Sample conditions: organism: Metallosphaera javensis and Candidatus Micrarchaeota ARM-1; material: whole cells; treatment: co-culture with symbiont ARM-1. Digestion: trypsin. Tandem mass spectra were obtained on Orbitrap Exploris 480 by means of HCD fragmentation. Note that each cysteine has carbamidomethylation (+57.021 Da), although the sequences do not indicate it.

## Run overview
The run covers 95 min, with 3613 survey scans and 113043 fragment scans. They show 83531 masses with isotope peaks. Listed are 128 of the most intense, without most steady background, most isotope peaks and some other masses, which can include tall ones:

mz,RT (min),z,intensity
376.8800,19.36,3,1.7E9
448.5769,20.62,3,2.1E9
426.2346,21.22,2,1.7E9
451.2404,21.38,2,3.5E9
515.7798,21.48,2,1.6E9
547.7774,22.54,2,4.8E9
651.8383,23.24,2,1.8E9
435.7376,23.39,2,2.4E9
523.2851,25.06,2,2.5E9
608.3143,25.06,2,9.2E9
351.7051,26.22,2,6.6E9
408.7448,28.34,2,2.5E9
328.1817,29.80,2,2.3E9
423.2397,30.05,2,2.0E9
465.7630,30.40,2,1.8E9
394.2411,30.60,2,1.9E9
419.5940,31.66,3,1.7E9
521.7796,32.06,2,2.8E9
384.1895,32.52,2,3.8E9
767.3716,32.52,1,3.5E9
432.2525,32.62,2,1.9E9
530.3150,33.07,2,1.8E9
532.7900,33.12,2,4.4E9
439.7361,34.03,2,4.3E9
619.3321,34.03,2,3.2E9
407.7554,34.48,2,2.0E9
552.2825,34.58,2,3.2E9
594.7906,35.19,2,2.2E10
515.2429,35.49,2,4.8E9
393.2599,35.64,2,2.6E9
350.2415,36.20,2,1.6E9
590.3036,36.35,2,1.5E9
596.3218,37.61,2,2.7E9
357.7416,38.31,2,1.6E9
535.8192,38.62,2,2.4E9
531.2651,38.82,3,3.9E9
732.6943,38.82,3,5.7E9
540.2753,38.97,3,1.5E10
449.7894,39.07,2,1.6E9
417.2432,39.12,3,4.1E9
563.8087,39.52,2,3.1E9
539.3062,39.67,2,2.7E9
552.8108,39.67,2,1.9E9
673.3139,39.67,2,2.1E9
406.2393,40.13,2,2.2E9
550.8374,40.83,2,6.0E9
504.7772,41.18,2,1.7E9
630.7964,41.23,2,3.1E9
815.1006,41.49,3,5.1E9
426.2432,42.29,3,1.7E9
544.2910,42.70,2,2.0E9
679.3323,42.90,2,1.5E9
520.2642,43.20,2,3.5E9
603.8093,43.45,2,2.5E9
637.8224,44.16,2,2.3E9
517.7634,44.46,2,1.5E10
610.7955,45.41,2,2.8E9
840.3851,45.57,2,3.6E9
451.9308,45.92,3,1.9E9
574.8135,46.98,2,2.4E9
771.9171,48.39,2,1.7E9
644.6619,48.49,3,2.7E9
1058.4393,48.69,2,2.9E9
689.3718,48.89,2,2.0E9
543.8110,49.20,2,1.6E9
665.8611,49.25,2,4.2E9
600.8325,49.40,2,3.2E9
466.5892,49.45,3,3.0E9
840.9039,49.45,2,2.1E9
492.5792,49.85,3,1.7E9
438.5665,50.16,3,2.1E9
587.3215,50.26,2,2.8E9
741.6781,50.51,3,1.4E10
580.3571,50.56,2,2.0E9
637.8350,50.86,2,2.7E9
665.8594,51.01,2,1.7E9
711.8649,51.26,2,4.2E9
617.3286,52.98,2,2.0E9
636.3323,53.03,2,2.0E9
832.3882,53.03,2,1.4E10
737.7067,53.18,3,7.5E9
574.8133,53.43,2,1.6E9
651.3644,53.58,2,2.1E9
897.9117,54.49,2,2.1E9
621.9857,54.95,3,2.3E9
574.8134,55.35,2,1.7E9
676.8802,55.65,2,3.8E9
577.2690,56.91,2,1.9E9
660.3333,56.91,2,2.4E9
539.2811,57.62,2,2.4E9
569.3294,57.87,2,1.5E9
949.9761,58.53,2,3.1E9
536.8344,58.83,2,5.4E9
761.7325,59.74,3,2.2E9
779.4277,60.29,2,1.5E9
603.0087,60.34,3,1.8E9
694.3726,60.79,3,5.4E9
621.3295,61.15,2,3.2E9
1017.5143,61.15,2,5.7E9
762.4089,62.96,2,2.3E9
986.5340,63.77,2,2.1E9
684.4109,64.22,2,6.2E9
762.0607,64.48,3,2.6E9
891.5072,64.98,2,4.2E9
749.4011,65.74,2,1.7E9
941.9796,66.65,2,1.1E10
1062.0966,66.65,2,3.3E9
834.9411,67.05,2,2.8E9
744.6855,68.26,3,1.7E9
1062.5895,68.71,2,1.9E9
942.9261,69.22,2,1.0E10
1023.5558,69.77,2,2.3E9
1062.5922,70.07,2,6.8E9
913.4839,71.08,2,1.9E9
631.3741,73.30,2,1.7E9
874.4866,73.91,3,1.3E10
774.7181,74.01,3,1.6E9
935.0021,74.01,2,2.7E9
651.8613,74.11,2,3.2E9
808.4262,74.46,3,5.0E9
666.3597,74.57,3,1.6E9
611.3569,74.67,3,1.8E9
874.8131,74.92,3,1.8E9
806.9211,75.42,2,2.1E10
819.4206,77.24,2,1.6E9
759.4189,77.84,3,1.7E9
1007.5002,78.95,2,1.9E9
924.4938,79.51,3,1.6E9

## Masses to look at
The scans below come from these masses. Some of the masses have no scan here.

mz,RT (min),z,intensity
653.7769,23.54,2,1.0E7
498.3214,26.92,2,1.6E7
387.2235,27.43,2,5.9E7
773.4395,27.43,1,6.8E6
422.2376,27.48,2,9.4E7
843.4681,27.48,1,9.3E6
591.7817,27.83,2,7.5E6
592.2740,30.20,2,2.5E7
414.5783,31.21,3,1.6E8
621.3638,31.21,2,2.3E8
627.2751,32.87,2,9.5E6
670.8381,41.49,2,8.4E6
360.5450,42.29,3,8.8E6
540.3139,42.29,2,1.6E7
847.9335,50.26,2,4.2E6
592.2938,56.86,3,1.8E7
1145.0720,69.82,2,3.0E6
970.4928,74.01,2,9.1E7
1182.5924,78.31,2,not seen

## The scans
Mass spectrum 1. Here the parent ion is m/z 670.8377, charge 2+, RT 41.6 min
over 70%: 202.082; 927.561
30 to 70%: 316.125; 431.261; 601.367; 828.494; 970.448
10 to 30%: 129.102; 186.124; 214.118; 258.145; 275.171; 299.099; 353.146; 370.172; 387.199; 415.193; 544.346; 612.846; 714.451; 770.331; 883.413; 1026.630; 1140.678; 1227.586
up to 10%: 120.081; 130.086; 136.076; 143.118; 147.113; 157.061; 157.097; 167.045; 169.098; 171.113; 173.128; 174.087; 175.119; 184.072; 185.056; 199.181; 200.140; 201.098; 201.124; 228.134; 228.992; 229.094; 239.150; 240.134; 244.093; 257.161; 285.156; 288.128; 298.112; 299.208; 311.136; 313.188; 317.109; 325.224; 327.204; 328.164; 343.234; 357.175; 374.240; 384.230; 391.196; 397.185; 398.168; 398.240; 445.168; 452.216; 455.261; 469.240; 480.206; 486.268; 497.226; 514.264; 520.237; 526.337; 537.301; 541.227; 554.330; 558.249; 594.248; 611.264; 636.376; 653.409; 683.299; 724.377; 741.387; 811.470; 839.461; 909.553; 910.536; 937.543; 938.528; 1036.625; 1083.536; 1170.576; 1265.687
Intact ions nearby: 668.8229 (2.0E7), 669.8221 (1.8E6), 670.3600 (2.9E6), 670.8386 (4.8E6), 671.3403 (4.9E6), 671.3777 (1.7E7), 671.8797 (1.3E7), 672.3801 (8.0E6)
Fragment annotation:
175.119  y1
391.196  y3
520.237  y4
683.299  y5
770.331  y6
883.413  y7
970.448  y8
1083.536  y9
1227.586  y11
171.113  b2
258.145  b3
240.134  b3-H2O
143.118  a2
136.076  Y immonium
Possible identities: {"IGSISLSYESER": 0.90}

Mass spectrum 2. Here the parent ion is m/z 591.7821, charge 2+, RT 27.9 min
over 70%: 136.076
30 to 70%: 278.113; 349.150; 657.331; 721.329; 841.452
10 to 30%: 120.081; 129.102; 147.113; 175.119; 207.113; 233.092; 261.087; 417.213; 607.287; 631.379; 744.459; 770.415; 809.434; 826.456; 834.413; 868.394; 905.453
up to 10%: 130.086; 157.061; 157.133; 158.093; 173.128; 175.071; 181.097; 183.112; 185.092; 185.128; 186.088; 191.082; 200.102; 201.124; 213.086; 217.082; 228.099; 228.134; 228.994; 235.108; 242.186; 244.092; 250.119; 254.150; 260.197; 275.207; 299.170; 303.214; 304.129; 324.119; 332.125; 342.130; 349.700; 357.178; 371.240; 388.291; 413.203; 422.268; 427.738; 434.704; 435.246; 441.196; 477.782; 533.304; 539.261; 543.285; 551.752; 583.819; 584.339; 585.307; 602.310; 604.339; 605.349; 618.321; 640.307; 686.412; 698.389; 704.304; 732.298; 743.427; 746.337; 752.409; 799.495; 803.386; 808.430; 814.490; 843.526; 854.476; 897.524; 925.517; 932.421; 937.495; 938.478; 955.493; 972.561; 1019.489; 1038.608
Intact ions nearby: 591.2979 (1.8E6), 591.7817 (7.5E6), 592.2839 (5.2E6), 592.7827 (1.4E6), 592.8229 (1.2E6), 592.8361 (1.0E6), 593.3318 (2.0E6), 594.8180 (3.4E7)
Fragment annotation:
175.119  y1
607.287  y5
721.329  y6
834.413  y7
905.453  y8
1019.489  y9
278.113  b2
349.150  b3
158.093  y1-NH3
371.240  y3-CH4SO
543.285  y5-CH4SO
657.331  y6-CH4SO
704.304  y6-NH3
770.415  y7-CH4SO
841.452  y8-CH4SO
955.493  y9-CH4SO
261.087  b2-NH3
332.125  b3-NH3
250.119  a2
299.170  int NAI
136.076  Y immonium
Possible identities: {"YNAINGDM[Oxidation]IR": 0.99}

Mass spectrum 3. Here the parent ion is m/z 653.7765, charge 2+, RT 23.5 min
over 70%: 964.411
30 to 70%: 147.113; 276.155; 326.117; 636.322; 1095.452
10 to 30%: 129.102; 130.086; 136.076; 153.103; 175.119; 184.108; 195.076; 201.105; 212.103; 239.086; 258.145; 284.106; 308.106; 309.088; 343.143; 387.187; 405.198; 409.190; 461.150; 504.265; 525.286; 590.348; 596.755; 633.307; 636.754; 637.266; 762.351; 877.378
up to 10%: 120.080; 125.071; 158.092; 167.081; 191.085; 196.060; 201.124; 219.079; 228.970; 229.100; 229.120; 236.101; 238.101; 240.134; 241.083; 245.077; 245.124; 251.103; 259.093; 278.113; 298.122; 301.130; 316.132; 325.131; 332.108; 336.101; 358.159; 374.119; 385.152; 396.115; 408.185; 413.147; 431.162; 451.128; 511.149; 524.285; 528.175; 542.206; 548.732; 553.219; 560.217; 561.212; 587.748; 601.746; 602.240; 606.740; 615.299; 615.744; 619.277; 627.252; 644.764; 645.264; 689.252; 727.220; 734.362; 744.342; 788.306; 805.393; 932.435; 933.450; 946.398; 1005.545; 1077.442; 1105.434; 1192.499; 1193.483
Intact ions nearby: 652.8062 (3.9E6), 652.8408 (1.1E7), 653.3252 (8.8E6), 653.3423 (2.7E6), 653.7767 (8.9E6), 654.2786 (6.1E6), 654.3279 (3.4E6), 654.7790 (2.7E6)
Fragment annotation:
147.113  y1
276.155  y2
405.198  y3
504.265  y4
633.307  y5
762.351  y6
877.378  y7
964.411  y8
1095.452  y9
1192.499  y10
596.755  y10^2+
212.103  b2
343.143  b3
129.102  y1-H2O
130.086  y1-NH3
258.145  y2-H2O
387.187  y3-H2O
615.299  y5-H2O
744.342  y6-H2O
946.398  y8-H2O
1077.442  y9-H2O
587.748  y10-H2O^2+
195.076  b2-NH3
325.131  b3-H2O
326.117  b3-NH3
413.147  b4-NH3
528.175  b5-NH3
184.108  a2
645.264  p-NH3^2+
191.085  int MS-CO
201.105  int PM-CO
201.124  int EV-CO
219.079  int MS
229.100  int PM
229.120  int EV
241.083  int EE-H2O
245.077  int DE
259.093  int EE
298.122  int PMS-H2O
316.132  int PMS
332.108  int SDE
358.159  int EEV
374.119  int DEE
431.162  int PMSD
461.150  int SDEE
Possible identities: {"NPMSDEEVEEK": 0.99}

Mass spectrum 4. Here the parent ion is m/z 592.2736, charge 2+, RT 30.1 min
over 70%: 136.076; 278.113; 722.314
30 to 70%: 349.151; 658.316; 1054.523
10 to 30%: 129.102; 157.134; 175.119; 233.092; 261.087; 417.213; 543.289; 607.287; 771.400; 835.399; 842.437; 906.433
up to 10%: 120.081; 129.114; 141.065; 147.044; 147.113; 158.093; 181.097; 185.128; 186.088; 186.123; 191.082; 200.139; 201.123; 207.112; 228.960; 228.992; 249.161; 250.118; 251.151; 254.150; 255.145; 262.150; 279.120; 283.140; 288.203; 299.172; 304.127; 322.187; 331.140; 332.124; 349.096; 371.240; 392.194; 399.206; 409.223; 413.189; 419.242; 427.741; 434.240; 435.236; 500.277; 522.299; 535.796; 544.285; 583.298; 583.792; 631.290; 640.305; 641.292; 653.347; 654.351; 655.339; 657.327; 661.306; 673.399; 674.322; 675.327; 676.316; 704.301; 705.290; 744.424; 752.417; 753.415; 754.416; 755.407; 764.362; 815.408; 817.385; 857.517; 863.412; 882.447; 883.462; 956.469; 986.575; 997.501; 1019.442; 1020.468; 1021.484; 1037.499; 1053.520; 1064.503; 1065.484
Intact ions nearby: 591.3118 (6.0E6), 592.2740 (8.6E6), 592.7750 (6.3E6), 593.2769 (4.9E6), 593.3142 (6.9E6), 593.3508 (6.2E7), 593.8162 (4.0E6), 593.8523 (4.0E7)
Against scan 2, the neutral mass is about 0.98 Da heavier. Recurring here: scan 2's b2, b3, y1 and y5. Shifted by that mass: scan 2's y6 to 722.314, y7 to 835.399, y8 to 906.433, y9 to 1020.468.
Fragment annotation:
175.119  y1
288.203  y2
435.236  y3
607.287  y5
722.314  y6
835.399  y7
906.433  y8
1020.468  y9
278.113  b2
349.151  b3
158.093  y1-NH3
371.240  y3-CH4SO
543.289  y5-CH4SO
658.316  y6-CH4SO
704.301  y6-H2O
705.290  y6-NH3
771.400  y7-CH4SO
817.385  y7-H2O
842.437  y8-CH4SO
261.087  b2-NH3
331.140  b3-H2O
332.124  b3-NH3
250.118  a2
157.134  int AI-CO
185.128  int AI
186.088  int NA
299.172  int NAI
129.114  R immonium
136.076  Y immonium
Possible identities: {"YNAIN[Deamidated]GDM[Oxidation]IR": 0.99}

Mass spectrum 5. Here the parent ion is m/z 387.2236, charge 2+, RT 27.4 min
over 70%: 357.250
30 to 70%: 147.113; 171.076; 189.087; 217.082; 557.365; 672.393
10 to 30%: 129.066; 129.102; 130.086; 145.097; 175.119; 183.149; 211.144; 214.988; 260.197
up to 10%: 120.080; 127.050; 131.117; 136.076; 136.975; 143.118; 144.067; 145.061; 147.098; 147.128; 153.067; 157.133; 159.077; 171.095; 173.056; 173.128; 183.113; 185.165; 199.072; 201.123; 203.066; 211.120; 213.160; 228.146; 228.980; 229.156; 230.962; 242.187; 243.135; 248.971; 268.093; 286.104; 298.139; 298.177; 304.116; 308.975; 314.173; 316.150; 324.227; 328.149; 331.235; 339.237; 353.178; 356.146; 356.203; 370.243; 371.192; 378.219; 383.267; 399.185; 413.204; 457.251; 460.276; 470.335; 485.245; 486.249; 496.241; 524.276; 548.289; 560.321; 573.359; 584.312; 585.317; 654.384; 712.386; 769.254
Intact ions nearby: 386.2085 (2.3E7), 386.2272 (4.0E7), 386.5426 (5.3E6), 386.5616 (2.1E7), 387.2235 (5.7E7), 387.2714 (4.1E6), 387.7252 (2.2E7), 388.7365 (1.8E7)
Fragment annotation:
147.113  y1
260.197  y2
357.250  y3
470.335  y4
557.365  y5
672.393  y6
217.082  b2
304.116  b3
129.102  y1-H2O
130.086  y1-NH3
242.187  y2-H2O
339.237  y3-H2O
654.384  y6-H2O
199.072  b2-H2O
286.104  b3-H2O
399.185  b4-H2O
496.241  b5-H2O
189.087  a2
378.219  p-H2O^2+
173.128  int SL-CO
183.113  int SL-H2O
183.149  int LP-CO
201.123  int SL
203.066  int DS
211.144  int LP
298.139  int DSL-H2O
298.177  int SLP
316.150  int DSL
324.227  int LPL
413.204  int DSLP
Possible identities: {"TDSLPLK": 0.95}

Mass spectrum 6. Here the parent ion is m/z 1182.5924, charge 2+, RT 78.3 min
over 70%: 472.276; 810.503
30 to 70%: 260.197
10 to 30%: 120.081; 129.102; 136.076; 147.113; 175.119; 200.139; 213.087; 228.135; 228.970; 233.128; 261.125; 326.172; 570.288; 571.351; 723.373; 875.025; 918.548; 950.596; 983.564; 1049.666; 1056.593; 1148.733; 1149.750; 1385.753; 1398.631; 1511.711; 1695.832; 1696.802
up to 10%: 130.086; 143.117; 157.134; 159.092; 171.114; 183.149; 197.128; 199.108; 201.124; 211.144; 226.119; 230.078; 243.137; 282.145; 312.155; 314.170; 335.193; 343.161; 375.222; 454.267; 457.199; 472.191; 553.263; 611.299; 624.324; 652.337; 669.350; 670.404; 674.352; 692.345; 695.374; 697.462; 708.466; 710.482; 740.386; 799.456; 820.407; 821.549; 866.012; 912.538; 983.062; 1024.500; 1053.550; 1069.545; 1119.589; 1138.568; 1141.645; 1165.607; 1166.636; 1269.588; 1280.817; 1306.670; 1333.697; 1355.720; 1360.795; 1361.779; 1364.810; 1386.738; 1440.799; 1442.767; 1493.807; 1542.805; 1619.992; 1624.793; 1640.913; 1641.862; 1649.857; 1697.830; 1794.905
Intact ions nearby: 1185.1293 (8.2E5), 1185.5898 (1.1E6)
Fragment annotation:
147.113  y1
335.193  y3
692.345  y6
820.407  y7
1024.500  y9
1269.588  y11
1398.631  y12
1511.711  y13
1624.793  y14
1695.832  y15
1794.905  y16
228.135  b2
343.161  b3
457.199  b4
570.288  b5
669.350  b6
740.386  b7
129.102  y1-H2O
130.086  y1-NH3
553.263  b5-NH3
652.337  b6-NH3
723.373  b7-NH3
200.139  a2
120.081  F immonium
Possible identities: {"NLDNLVAIIEMNGFQLDESTK": 0.99}

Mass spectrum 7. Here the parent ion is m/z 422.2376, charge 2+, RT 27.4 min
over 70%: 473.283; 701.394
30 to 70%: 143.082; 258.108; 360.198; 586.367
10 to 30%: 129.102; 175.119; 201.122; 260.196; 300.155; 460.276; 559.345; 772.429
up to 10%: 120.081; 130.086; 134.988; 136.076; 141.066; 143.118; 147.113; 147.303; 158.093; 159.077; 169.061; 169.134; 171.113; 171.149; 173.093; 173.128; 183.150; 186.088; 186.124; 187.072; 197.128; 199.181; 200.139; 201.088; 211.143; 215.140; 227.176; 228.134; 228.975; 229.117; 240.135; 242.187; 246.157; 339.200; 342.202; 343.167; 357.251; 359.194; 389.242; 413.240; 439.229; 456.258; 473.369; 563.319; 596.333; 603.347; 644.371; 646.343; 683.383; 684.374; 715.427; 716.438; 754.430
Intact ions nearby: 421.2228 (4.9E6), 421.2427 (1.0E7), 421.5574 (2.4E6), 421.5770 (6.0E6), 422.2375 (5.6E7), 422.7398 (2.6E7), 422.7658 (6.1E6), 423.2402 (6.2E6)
Fragment annotation:
175.119  y1
246.157  y2
360.198  y3
473.283  y4
586.367  y5
701.394  y6
772.429  y7
143.082  b2
258.108  b3
158.093  y1-NH3
456.258  y4-NH3
683.383  y6-H2O
159.077  int AD-CO
186.088  int NA
187.072  int AD
199.181  int LL-CO
200.139  int LN-CO
201.122  int DL-CO
227.176  int LL
228.134  int LN
229.117  int DL
300.155  int ADL
342.202  int DLL
413.240  int ADLL
Possible identities: {"AADLLNAR": 0.99}

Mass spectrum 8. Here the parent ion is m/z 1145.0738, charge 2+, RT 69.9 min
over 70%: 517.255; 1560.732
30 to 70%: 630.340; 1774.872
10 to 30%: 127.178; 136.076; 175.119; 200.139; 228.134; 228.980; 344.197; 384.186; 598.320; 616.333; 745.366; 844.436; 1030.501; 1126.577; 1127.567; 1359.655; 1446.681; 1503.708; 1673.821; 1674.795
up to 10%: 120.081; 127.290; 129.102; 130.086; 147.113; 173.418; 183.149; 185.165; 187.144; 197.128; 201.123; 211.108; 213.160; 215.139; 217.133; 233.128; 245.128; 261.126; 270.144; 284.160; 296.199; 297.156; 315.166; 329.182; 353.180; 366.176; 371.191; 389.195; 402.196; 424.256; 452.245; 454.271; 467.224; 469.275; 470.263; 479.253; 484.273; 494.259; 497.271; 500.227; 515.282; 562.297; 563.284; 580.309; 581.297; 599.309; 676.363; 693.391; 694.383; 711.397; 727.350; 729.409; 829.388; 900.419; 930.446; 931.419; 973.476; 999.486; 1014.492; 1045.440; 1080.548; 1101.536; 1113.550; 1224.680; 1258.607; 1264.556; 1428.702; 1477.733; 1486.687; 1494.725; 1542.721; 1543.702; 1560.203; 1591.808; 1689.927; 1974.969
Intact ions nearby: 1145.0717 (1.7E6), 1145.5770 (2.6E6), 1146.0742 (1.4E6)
Fragment annotation:
175.119  y1
517.255  y4
630.340  y5
745.366  y6
844.436  y7
973.476  y8
1030.501  y9
1258.607  y11
1359.655  y12
1446.681  y13
1503.708  y14
1560.732  y15
1673.821  y16
1774.872  y17
1974.969  y19
228.134  b2
315.166  b3
402.196  b4
515.282  b5
616.333  b6
729.409  b7
500.227  y4-NH3
727.350  y6-H2O
1486.687  y14-NH3
1542.721  y15-H2O
1543.702  y15-NH3
211.108  b2-NH3
297.156  b3-H2O
384.186  b4-H2O
497.271  b5-H2O
598.320  b6-H2O
599.309  b6-NH3
711.397  b7-H2O
200.139  a2
187.144  int LT-CO
197.128  int LT-H2O
201.123  int LS
215.139  int LT
329.182  int TIGG
Possible identities: {"NLSSLTIGGSTDLGEVDIPMNR": 0.99}

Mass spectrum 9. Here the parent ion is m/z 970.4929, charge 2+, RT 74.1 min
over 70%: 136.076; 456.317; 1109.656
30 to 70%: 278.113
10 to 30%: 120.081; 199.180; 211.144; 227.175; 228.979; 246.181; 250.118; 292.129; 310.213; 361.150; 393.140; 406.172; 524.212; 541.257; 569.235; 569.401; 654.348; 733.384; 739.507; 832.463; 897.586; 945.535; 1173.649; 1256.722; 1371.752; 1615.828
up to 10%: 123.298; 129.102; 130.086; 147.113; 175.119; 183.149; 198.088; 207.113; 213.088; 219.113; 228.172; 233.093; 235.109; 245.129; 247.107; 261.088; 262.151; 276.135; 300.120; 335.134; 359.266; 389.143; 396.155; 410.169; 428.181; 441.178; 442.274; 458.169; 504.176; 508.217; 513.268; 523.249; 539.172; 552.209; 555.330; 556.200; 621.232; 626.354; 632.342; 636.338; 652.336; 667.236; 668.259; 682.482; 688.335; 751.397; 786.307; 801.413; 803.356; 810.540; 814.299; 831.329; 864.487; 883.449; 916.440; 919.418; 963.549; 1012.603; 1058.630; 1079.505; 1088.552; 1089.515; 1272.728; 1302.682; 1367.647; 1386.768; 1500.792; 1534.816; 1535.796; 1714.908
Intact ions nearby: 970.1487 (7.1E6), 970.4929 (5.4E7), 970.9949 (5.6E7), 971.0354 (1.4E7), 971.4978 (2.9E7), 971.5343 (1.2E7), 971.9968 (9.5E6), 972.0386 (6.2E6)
Fragment annotation:
147.113  y1
246.181  y2
359.266  y3
456.317  y4
569.401  y5
682.482  y6
739.507  y7
810.540  y8
1012.603  y10
1109.656  y11
555.330  y11^2+
1256.722  y12
1371.752  y13
1534.816  y14
292.129  b3
406.172  b4
569.235  b5
831.329  b7
129.102  y1-H2O
130.086  y1-NH3
228.172  y2-H2O
389.143  b4-NH3
552.209  b5-NH3
667.236  b6-NH3
814.299  b7-NH3
183.149  int LP-CO
199.180  int LL-CO
207.113  int AY-CO
211.144  int LP
213.088  int PD
227.175  int LL
235.109  int AY
245.129  int FP
250.118  int YN-CO
278.113  int YN
300.120  int PDS
310.213  int PLV
393.140  int NYD
441.178  int YNY
541.257  int PDSAGL
556.200  int YNYD
120.081  F immonium
136.076  Y immonium
Possible identities: {"GAYNYDFPDSAGLLPLVK": 0.99}

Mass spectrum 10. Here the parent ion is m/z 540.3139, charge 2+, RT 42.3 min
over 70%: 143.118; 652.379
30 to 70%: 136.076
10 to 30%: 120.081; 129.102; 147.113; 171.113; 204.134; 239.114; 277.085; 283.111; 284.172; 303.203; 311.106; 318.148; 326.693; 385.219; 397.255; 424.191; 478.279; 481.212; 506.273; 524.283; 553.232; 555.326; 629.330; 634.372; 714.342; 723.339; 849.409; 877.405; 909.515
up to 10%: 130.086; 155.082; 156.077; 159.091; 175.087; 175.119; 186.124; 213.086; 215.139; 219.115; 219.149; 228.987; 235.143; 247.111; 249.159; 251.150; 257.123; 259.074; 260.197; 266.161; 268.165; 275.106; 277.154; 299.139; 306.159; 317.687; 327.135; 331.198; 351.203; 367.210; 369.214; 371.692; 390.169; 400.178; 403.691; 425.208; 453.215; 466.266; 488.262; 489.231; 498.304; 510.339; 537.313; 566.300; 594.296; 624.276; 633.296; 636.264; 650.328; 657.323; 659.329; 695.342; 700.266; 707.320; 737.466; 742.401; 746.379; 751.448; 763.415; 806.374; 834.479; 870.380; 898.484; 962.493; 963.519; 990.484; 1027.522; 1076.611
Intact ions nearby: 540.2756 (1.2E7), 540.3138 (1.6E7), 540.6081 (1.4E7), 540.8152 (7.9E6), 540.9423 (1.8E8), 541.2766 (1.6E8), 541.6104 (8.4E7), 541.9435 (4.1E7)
Fragment annotation:
147.113  y1
260.197  y2
397.255  y3
510.339  y4
737.466  y6
909.515  y8
171.113  b2
129.102  y1-H2O
130.086  y1-NH3
834.479  y7-H2O
143.118  a2
Possible identities: {"GLGDNLIHLK": 0.99}
Likely also present: AVM[Oxidation]YLEM[Oxidation]VPGITHK, charge 3, m/z 540.94; its peaks: y2 284.172, b3 318.148, y3 385.219, b4 481.212, y4 498.304, y5 555.326, b5 594.296, y6 652.379, b6 723.339, y7 751.448, y8 898.484, y9 1027.522

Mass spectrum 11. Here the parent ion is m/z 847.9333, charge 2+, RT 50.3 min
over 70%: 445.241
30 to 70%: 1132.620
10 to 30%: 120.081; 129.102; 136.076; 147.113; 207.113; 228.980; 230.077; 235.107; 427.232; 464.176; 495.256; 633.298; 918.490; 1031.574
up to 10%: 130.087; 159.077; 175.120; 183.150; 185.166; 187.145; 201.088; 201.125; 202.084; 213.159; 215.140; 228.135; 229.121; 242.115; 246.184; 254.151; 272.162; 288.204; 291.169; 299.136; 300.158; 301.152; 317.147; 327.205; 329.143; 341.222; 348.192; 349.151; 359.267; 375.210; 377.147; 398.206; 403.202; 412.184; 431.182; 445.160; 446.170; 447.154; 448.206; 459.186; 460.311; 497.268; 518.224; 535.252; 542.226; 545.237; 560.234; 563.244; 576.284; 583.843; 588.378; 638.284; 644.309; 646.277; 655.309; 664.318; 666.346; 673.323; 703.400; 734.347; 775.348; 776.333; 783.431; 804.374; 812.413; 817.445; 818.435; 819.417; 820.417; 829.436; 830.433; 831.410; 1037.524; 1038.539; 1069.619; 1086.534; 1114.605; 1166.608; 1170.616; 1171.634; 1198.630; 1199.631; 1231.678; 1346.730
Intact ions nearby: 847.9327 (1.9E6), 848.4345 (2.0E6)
Fragment annotation:
147.113  y1
246.184  y2
359.267  y3
460.311  y4
588.378  y6
703.400  y7
817.445  y8
918.490  y9
1031.574  y10
1132.620  y11
1231.678  y12
1346.730  y13
235.107  b2
349.151  b3
464.176  b4
563.244  b5
129.102  y1-H2O
130.087  y1-NH3
1114.605  y11-H2O
446.170  b4-H2O
447.154  b4-NH3
545.237  b5-H2O
646.277  b6-H2O
207.113  a2
535.252  a5
329.143  int NDV
377.147  int FND
120.081  F immonium
Possible identities: {"SFNDVTITNDGATIVK": 0.99}

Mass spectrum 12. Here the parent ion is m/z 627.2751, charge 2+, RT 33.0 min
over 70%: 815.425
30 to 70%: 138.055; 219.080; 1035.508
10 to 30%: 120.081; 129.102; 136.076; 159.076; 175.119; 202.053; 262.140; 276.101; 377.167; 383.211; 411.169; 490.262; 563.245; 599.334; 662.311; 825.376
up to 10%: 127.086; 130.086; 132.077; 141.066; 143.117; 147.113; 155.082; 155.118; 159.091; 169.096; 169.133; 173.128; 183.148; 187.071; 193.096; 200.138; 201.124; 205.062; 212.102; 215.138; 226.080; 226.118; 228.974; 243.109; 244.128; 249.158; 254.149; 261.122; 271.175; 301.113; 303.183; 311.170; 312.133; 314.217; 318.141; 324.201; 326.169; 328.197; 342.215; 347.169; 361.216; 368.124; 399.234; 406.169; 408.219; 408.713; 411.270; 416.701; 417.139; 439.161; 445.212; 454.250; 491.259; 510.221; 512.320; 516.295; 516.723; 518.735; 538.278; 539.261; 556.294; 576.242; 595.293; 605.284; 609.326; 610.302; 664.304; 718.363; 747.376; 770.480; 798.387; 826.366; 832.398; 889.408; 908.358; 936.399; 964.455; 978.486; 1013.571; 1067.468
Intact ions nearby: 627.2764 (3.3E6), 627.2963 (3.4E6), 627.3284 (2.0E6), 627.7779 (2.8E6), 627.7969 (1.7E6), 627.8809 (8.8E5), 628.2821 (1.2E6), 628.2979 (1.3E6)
Fragment annotation:
147.113  y1
262.140  y2
377.167  y3
563.245  y4
662.311  y5
825.376  y6
1067.468  y8
187.071  b2
301.113  b3
129.102  y1-H2O
130.086  y1-NH3
244.128  y2-H2O
936.399  y7-NH3
159.076  a2
136.076  Y immonium
159.091  W immonium
Possible identities: {"GENQYVWDDK": 0.99}

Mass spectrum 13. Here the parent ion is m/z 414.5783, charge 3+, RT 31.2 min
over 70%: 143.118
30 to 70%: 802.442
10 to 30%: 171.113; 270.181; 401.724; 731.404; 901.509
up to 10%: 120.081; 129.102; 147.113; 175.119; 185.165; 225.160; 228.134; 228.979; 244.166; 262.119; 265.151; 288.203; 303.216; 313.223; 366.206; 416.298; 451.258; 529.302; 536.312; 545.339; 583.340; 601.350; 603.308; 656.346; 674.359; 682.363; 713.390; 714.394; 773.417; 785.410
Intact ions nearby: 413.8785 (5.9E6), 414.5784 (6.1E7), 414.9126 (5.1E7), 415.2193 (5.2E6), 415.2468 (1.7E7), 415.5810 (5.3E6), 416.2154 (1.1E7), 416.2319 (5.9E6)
Fragment annotation:
175.119  y1
288.203  y2
416.298  y3
545.339  y4
901.509  y7
451.258  y7^2+
228.134  b2
313.223  a3
Possible identities: {"QVLQEVEKLR": 0.90}

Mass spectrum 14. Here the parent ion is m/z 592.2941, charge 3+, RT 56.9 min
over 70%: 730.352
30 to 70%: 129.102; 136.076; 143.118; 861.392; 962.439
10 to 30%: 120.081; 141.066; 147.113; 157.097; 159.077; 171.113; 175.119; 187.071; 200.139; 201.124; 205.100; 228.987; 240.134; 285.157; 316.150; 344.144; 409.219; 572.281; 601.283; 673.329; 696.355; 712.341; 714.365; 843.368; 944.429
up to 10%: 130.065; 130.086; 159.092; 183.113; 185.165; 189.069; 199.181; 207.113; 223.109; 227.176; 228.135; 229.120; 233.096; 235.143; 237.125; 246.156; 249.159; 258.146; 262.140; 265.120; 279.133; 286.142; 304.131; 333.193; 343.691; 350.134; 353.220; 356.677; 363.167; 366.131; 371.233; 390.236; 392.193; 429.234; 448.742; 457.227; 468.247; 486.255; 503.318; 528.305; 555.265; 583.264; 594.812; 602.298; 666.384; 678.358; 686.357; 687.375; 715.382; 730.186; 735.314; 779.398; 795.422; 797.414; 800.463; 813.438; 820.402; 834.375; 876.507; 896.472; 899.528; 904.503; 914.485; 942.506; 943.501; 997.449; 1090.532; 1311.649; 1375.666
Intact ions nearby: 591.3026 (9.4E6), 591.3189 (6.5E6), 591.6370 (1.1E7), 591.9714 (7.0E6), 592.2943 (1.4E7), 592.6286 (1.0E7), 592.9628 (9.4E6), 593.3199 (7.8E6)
Fragment annotation:
175.119  y1
246.156  y2
409.219  y3
572.281  y4
673.329  y5
730.352  y6
861.392  y7
962.439  y8
258.146  b2
371.233  b3
486.255  b4
601.283  b5
714.365  b6
813.438  b7
914.485  b8
602.298  b11^2+
392.193  y3-NH3
712.341  y6-H2O
356.677  y6-H2O^2+
944.429  y8-H2O
240.134  b2-H2O
353.220  b3-H2O
468.247  b4-H2O
696.355  b6-H2O
795.422  b7-H2O
896.472  b8-H2O
448.742  b8-H2O^2+
141.066  int GT-H2O
159.077  int GT
183.113  int VT-H2O
189.069  int MG
201.124  int VT
205.100  int TM-CO
229.120  int LD
233.096  int TM
237.125  int TY-CO
265.120  int TY
344.144  int LDD
429.234  int DLVT
457.227  int LDDL
136.076  Y immonium
Possible identities: {"EKLDDLVTMGTYYAR": 0.99}

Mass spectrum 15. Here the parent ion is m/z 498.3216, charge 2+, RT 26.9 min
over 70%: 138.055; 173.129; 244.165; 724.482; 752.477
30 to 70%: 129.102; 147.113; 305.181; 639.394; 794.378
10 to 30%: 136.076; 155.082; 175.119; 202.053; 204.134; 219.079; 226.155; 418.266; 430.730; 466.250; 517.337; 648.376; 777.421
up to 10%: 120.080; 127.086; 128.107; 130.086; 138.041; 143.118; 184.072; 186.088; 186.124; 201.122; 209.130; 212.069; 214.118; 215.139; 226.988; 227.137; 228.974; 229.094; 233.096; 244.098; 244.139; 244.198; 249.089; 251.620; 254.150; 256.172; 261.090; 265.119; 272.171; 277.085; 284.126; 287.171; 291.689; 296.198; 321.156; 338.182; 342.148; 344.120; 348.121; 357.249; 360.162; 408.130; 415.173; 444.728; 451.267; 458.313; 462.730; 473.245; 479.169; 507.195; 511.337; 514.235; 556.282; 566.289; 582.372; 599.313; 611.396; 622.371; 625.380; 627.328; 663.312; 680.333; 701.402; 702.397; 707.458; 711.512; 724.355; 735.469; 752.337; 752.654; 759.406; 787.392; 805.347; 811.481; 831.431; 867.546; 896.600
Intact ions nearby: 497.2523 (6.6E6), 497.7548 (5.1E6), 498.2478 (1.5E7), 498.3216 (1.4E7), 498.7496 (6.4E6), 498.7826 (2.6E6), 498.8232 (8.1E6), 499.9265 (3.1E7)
Fragment annotation:
147.113  y1
244.165  y2
357.249  y3
511.337  b4
256.172  b4^2+
582.372  b5
291.689  b5^2+
639.394  b6
752.477  b7
129.102  y1-H2O
130.086  y1-NH3
226.155  y2-H2O
227.137  y2-NH3
622.371  b6-NH3
611.396  a6
724.482  a7
Possible identities: {"RLLQAGIPK": 0.95}

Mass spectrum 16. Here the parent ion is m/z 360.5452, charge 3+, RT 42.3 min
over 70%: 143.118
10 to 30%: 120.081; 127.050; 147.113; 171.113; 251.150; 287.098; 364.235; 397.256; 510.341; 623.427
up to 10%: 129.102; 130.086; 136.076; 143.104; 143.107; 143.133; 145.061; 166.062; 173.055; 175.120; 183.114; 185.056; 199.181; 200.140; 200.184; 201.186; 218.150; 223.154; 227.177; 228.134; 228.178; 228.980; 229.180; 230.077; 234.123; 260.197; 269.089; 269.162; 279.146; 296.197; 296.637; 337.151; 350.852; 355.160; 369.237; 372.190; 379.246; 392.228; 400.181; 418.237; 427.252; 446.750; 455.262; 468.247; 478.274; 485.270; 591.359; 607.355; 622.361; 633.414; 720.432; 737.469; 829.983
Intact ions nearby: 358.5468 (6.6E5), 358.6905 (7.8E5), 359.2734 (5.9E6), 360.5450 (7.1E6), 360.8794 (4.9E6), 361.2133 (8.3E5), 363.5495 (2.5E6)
Same neutral mass as scan 10, in a different charge state and at about the same time. Shared peaks include that scan's b2, y1, y2, y3, y4 and y6.
Fragment annotation:
147.113  y1
260.197  y2
397.256  y3
510.341  y4
623.427  y5
737.469  y6
369.237  y6^2+
455.262  y8^2+
171.113  b2
228.134  b3
129.102  y1-H2O
130.086  y1-NH3
379.246  y3-H2O
418.237  y7-NH3^2+
446.750  y8-NH3^2+
143.118  a2
200.140  a3
145.061  int GD-CO
173.055  int GD
199.181  int LI-CO
223.154  int IH-CO
227.177  int LI
230.077  int DN
251.150  int IH
287.098  int GDN
364.235  int LIH
400.181  int LGDN
478.274  int NLIH
Possible identities: {"GLGDNLIHLK": 0.99}

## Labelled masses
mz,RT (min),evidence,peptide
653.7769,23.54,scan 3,NPMSDEEVEEK
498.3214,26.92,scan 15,RLLQAGIPK
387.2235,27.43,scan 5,TDSLPLK
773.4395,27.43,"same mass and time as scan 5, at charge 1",TDSLPLK
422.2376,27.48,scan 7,AADLLNAR
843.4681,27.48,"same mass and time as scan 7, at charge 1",AADLLNAR
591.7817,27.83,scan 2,YNAINGDM[Oxidation]IR
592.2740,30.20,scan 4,YNAIN[Deamidated]GDM[Oxidation]IR
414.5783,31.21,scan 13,QVLQEVEKLR
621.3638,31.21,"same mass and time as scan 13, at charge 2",QVLQEVEKLR
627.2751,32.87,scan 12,GENQYVWDDK
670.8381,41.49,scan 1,IGSISLSYESER
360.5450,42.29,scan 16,GLGDNLIHLK
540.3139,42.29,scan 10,GLGDNLIHLK
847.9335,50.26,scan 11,SFNDVTITNDGATIVK
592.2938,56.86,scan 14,EKLDDLVTMGTYYAR
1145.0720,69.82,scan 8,NLSSLTIGGSTDLGEVDIPMNR
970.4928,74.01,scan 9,GAYNYDFPDSAGLLPLVK
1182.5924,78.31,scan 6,NLDNLVAIIEMNGFQLDESTK